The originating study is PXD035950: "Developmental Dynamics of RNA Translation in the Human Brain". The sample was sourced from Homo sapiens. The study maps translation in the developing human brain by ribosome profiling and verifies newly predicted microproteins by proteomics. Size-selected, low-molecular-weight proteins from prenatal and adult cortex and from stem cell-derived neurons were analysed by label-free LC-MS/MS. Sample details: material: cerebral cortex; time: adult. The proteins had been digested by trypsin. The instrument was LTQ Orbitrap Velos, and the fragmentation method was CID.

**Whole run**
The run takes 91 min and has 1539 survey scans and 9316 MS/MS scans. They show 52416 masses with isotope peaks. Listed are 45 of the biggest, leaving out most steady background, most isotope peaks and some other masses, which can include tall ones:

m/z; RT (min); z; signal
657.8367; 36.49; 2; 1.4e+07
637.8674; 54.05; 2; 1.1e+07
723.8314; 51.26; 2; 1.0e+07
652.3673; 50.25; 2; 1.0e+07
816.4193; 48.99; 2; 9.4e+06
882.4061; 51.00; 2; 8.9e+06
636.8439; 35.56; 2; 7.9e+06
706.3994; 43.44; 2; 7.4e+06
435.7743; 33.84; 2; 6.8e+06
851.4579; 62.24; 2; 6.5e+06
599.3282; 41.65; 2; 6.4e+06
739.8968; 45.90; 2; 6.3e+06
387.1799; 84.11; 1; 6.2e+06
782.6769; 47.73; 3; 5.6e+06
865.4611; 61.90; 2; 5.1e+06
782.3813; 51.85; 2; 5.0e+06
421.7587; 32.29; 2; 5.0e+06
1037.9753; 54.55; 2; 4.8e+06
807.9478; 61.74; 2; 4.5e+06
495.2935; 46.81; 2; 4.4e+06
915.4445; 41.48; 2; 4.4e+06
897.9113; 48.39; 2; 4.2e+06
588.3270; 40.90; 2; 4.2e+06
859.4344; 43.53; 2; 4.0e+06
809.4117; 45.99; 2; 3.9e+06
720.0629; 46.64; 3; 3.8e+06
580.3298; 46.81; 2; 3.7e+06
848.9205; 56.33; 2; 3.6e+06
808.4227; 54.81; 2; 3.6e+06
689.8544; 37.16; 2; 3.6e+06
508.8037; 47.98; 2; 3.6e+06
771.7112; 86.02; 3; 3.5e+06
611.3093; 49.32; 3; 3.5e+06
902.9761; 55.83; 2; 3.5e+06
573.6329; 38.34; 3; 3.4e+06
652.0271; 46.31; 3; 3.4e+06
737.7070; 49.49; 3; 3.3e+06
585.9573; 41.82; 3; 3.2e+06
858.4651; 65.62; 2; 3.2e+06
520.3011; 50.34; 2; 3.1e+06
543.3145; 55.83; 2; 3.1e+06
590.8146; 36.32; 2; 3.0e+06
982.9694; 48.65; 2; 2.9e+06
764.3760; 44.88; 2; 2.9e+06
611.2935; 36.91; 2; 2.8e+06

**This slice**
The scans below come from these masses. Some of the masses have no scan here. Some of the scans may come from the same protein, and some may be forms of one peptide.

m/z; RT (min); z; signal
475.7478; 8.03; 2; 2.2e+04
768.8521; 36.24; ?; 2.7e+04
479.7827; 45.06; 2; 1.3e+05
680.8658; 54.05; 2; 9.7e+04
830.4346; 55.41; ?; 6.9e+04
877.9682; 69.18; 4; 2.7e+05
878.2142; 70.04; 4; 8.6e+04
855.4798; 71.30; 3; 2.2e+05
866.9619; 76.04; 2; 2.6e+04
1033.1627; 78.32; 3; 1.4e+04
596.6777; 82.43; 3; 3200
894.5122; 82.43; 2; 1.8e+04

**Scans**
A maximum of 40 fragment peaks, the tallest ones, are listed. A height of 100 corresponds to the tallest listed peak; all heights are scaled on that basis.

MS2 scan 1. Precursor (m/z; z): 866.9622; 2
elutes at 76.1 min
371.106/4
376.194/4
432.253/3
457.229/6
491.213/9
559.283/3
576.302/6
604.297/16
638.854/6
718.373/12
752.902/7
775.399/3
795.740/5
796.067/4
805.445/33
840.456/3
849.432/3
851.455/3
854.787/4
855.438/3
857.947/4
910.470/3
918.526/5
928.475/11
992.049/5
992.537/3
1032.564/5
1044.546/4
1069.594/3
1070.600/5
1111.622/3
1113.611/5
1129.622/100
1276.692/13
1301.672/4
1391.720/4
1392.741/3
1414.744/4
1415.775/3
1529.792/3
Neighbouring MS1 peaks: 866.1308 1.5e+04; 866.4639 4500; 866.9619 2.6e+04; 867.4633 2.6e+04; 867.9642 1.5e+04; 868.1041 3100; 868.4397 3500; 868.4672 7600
Fragment annotation:
- y7, 805.445
- y8, 918.526
- y9, 1032.564
- y10, 1129.622
- y11, 1276.692
- y11++, 638.854
- y12, 1391.720
- y13++, 752.902
- b4, 457.229
- b5, 604.297
- b8, 928.475
- b11, 1301.672
- b12, 1414.744
- b13, 1529.792
- y10-H2O, 1111.622
- b8-H2O, 910.470
- a5, 576.302
- parent-H2O++, 857.947
- int DLDF, 491.213
Sequence: LDLDFPNLPYLLDGK (secure, 99%)
From: Glutathione S-transferase Mu 3 (GSTM3, P21266)

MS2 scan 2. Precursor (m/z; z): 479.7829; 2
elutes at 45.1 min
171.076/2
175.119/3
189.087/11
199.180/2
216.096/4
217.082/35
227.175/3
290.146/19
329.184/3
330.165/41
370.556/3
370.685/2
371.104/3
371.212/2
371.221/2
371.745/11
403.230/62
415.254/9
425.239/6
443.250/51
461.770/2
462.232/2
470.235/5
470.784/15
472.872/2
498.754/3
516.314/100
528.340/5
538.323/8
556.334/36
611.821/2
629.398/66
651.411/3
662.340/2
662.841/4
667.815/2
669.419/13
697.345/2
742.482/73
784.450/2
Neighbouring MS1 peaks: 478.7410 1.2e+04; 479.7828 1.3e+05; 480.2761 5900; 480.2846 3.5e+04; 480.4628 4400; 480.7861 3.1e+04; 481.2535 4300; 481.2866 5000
Fragment annotation:
- y1, 175.119
- y2, 290.146
- y3, 403.230
- y4, 516.314
- y5, 629.398
- y6, 742.482
- y6++, 371.745
- b2, 217.082
- b3, 330.165
- b4, 443.250
- b5, 556.334
- b6, 669.419
- b7, 784.450
- b4-H2O, 425.239
- b5-H2O, 538.323
- b6-H2O, 651.411
- a2, 189.087
- a4, 415.254
- a5, 528.340
- int LL-CO, 199.180
- int LL, 227.175
Sequence: SQ[+0.9840]LLILDR (secure, 98%)
From: Syntaxin-binding protein 1 (STXBP1, P61764) (or a close relative)

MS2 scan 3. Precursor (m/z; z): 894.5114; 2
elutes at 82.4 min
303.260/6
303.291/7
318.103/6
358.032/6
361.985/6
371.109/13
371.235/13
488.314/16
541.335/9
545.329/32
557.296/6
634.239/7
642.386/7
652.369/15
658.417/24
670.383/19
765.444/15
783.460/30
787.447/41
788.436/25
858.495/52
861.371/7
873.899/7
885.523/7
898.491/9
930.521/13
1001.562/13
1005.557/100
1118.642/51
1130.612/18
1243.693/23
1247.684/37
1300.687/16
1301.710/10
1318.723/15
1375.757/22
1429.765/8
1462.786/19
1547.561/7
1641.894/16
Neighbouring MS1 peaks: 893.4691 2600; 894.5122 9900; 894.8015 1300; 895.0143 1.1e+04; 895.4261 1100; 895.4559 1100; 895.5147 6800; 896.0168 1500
Fragment annotation:
- y4, 488.314
- y5, 545.329
- y6, 658.417
- y7, 787.447
- y8, 858.495
- y9, 1005.557
- y10, 1118.642
- y11, 1247.684
- y12, 1318.723
- y13, 1375.757
- y14, 1462.786
- y15++, 788.436
- b6, 541.335
- b7, 670.383
- b8, 783.460
- b9, 930.521
- b10, 1001.562
- b11, 1130.612
- b12, 1243.693
- b14, 1429.765
- b16, 1641.894
- y12-NH3, 1301.710
- b7-H2O, 652.369
- b8-H2O, 765.444
- a7, 642.386
- parent-H2O++, 885.523
Sequence: VLLSGAEIFAELGEVIK (secure, 99%)
From: Ketimine reductase mu-crystallin (CRYM, Q14894)

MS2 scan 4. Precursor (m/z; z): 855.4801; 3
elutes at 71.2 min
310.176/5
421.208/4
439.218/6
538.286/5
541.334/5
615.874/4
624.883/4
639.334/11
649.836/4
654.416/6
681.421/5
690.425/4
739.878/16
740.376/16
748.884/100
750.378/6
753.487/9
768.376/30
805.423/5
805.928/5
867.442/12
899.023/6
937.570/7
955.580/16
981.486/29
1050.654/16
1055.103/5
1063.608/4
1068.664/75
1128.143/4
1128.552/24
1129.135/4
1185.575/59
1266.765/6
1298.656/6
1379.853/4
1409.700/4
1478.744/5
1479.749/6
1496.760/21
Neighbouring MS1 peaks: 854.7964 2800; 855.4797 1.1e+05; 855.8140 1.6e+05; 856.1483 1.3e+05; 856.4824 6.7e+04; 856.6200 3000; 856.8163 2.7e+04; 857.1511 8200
Fragment annotation:
- y2, 310.176
- y3, 439.218
- y4, 538.286
- y5, 639.334
- y6, 768.376
- y7, 867.442
- y8, 981.486
- y9, 1128.552
- y10, 1185.575
- y11, 1298.656
- y11++, 649.836
- y13, 1496.760
- y13++, 748.884
- y14++, 805.423
- b5, 541.334
- b6, 654.416
- b7, 753.487
- b9, 955.580
- b10, 1068.664
- b12, 1266.765
- b13, 1379.853
- b13++, 690.425
- b17++, 899.023
- b20++, 1063.608
- y3-H2O, 421.208
- y13-H2O, 1478.744
- y13-H2O++, 739.878
- y13-NH3++, 740.376
- b9-H2O, 937.570
- b10-H2O, 1050.654
- b12-H2O++, 624.883
- b13-H2O++, 681.421
- b20-NH3++, 1055.103
- y14++ 13C, 805.928
- y13-H2O 13C, 1479.749
Sequence: LKLGEIVTTIPTIGFNVETVEYK (secure, 99%)
From: ADP-ribosylation factor 1 (ARF1, P84077) (or a close relative)

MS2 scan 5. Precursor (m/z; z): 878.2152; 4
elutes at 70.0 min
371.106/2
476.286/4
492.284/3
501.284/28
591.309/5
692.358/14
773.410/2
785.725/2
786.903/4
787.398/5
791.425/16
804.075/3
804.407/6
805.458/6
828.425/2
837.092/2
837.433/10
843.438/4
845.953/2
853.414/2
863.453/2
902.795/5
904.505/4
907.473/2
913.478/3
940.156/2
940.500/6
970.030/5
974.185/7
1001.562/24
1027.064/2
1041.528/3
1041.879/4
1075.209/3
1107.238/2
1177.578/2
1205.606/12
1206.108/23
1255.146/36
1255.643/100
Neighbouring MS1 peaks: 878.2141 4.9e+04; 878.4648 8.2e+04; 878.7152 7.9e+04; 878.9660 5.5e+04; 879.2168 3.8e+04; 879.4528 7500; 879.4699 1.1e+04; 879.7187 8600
Fragment annotation:
- y4, 476.286
- y5, 591.309
- y6, 692.358
- y7, 791.425
- y8, 904.505
- y9, 1001.562
- y9++, 501.284
- b4, 492.284
- b7, 805.458
- b14++, 786.903
- b15++, 843.438
- b22++, 1205.606
- b22+++, 804.075
- b23++, 1255.146
- b23+++, 837.092
- b26+++, 940.156
- y7-H2O, 773.410
- b14++ 13C, 787.398
- b22+++ 13C, 804.407
- b22++ 13C, 1206.108
- b23++ 13C, 1255.643
Sequence: LIQHAQ[+0.9840]IPPEDSEIITNMAHLGVPIVTDSTLR (favoured, 65%); or LIQ[+0.9840]HAQIPPEDSEIITNMAHLGVPIVTDSTLR (outside chance, 20%)
Too few site-determining ions to place the modification firmly.
From: Syntaxin-binding protein 1 (STXBP1, P61764)

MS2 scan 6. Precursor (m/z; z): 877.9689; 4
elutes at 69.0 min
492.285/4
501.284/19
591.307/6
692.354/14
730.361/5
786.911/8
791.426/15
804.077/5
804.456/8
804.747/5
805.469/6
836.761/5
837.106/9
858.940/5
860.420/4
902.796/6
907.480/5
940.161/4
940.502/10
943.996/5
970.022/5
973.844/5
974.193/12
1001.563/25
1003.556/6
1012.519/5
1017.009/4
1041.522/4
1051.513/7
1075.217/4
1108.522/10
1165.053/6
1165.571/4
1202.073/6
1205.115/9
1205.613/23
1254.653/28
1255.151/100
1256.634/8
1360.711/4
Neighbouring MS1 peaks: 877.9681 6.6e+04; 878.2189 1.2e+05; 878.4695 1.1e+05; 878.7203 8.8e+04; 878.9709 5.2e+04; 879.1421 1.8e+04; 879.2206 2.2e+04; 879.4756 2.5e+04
Fragment annotation:
- y5, 591.307
- y6, 692.354
- y7, 791.426
- y9, 1001.563
- y9++, 501.284
- y26+++, 940.161
- b4, 492.285
- b19++, 1051.513
- b22++, 1205.115
- b23++, 1254.653
- b23+++, 836.761
- y26+++ 13C, 940.502
- b22++ 13C, 1205.613
Sequence: LIQHAQIPPEDSEIITNMAHLGVPIVTDSTLR (probable, 90%)
From: Syntaxin-binding protein 1 (STXBP1, P61764)

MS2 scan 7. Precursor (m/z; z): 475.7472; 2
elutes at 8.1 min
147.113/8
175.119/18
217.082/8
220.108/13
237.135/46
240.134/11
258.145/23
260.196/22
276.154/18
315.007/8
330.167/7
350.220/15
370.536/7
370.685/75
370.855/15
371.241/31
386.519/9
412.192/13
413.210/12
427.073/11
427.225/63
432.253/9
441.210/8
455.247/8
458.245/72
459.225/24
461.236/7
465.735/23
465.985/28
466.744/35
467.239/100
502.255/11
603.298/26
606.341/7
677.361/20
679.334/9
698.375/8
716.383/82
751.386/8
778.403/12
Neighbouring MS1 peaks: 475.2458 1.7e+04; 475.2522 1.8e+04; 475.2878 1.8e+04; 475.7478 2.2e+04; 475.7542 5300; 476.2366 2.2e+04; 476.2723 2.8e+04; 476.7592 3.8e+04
Fragment annotation: none made
Sequence: no reliable match

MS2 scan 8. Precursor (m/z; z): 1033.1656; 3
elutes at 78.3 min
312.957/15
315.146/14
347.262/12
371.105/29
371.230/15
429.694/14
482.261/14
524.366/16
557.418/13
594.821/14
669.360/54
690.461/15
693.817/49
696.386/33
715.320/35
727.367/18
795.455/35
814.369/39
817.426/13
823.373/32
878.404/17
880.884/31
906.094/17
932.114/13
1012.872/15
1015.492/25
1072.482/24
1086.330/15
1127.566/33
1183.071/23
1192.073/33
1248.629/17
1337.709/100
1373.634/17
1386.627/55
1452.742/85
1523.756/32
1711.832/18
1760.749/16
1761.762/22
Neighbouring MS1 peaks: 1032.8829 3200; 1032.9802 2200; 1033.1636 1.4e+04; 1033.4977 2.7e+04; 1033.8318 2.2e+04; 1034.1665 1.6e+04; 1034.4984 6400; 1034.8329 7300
Fragment annotation:
- y4, 482.261
- y6, 696.386
- y7, 795.455
- y10, 1127.566
- y12, 1337.709
- y12++, 669.360
- y13, 1452.742
- y14, 1523.756
- y16, 1711.832
- y22++, 1192.073
- b5, 715.320
- b8, 1072.482
- b11, 1386.627
- b11++, 693.817
- b14++, 823.373
- b15, 1760.749
- b15++, 880.884
- y22-H2O++, 1183.071
- b14-H2O++, 814.369
- b24-NH3++, 1373.634
- int GWA, 315.146
- b15 13C, 1761.762
Sequence: ERWENPLM[+15.9949]GWASTADPLSNMVLTFSTK (probable, 90%)
From: NADH dehydrogenase [ubiquinone] iron-sulfur protein 4, mitochondrial (NDUFS4, O43181)

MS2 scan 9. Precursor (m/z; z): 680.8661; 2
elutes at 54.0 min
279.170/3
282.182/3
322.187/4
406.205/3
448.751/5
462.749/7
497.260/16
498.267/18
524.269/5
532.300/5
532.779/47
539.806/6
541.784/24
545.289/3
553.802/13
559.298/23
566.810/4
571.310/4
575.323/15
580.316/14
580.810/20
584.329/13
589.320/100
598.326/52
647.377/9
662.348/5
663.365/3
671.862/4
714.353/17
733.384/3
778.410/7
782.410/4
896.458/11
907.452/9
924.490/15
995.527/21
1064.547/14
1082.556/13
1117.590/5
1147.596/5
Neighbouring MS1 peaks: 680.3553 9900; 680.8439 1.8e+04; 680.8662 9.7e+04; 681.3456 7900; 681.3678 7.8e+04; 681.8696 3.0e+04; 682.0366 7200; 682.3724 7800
Fragment annotation:
- y2, 279.170
- y6, 647.377
- y11, 1147.596
- b7, 714.353
- b8++, 406.205
- b9, 924.490
- b9++, 462.749
- b10, 995.527
- b10++, 498.267
- b11, 1082.556
- b11++, 541.784
- b12++, 598.326
- b11-H2O, 1064.547
- b11-H2O++, 532.779
- b12-H2O++, 589.320
- parent-H2O++, 671.862
- int PIA, 282.182
Sequence: GRPTSTNPIASIF (secure, 99%)
From: Isocitrate dehydrogenase [NADP], mitochondrial (IDH2, P48735)

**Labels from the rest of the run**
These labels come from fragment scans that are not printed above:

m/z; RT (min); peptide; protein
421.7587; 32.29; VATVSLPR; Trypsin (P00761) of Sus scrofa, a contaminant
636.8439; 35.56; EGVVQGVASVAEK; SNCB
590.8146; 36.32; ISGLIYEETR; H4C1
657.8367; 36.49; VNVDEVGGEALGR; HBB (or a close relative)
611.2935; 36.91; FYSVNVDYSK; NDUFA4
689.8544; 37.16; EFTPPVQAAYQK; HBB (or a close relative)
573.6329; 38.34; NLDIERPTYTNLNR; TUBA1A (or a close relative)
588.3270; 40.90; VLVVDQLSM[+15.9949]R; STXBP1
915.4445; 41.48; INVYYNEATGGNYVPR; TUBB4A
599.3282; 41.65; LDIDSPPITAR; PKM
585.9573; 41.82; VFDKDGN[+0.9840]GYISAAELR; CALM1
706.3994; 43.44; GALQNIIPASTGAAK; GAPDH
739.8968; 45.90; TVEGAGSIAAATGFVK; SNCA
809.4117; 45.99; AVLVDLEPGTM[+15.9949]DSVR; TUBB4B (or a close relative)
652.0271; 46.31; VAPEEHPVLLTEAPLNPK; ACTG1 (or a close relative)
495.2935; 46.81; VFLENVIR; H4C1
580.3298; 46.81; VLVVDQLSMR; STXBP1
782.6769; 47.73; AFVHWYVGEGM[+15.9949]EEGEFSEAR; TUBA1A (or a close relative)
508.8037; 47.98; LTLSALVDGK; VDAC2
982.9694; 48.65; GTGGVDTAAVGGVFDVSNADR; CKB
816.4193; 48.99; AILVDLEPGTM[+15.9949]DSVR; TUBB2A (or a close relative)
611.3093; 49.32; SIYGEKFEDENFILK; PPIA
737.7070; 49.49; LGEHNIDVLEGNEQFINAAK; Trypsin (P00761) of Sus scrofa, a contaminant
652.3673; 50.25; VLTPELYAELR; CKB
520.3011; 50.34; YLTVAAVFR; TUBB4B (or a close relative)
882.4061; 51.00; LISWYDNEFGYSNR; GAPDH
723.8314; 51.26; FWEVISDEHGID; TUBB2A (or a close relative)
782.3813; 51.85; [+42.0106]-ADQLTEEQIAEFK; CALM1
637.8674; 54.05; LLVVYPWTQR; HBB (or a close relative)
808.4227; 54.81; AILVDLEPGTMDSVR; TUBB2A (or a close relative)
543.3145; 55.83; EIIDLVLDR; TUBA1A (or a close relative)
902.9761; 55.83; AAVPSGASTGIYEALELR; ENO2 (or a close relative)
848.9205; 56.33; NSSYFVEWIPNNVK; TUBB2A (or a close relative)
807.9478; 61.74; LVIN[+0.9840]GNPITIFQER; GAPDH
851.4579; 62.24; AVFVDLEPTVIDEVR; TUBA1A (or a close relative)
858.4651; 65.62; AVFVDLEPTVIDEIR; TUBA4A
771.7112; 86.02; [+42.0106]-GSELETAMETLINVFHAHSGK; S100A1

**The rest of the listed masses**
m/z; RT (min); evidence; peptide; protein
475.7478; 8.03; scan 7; unlabelled; -
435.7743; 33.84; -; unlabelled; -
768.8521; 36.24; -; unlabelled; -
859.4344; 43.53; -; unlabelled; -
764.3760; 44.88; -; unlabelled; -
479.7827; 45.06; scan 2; SQ[+0.9840]LLILDR; STXBP1 (or a close relative)
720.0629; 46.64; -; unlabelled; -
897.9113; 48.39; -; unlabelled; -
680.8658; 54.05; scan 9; GRPTSTNPIASIF; IDH2
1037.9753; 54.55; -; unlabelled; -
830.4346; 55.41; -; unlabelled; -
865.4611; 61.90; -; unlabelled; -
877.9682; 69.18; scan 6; LIQHAQIPPEDSEIITNMAHLGVPIVTDSTLR; STXBP1
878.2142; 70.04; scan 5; LIQHAQ[+0.9840]IPPEDSEIITNMAHLGVPIVTDSTLR (site uncertain); STXBP1
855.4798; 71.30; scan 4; LKLGEIVTTIPTIGFNVETVEYK; ARF1 (or a close relative)
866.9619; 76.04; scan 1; LDLDFPNLPYLLDGK; GSTM3
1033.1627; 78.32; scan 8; ERWENPLM[+15.9949]GWASTADPLSNMVLTFSTK; NDUFS4
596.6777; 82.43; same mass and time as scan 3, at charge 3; VLLSGAEIFAELGEVIK; CRYM
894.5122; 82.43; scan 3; VLLSGAEIFAELGEVIK; CRYM
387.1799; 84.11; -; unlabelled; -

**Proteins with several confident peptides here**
- Scans 2, 5 and 6: 2 peptides of Syntaxin-binding protein 1 (STXBP1, P61764). These scans cover residues 228-235 and 426-457 of its 594 residues. 1 of the peptides could also come from a close relative.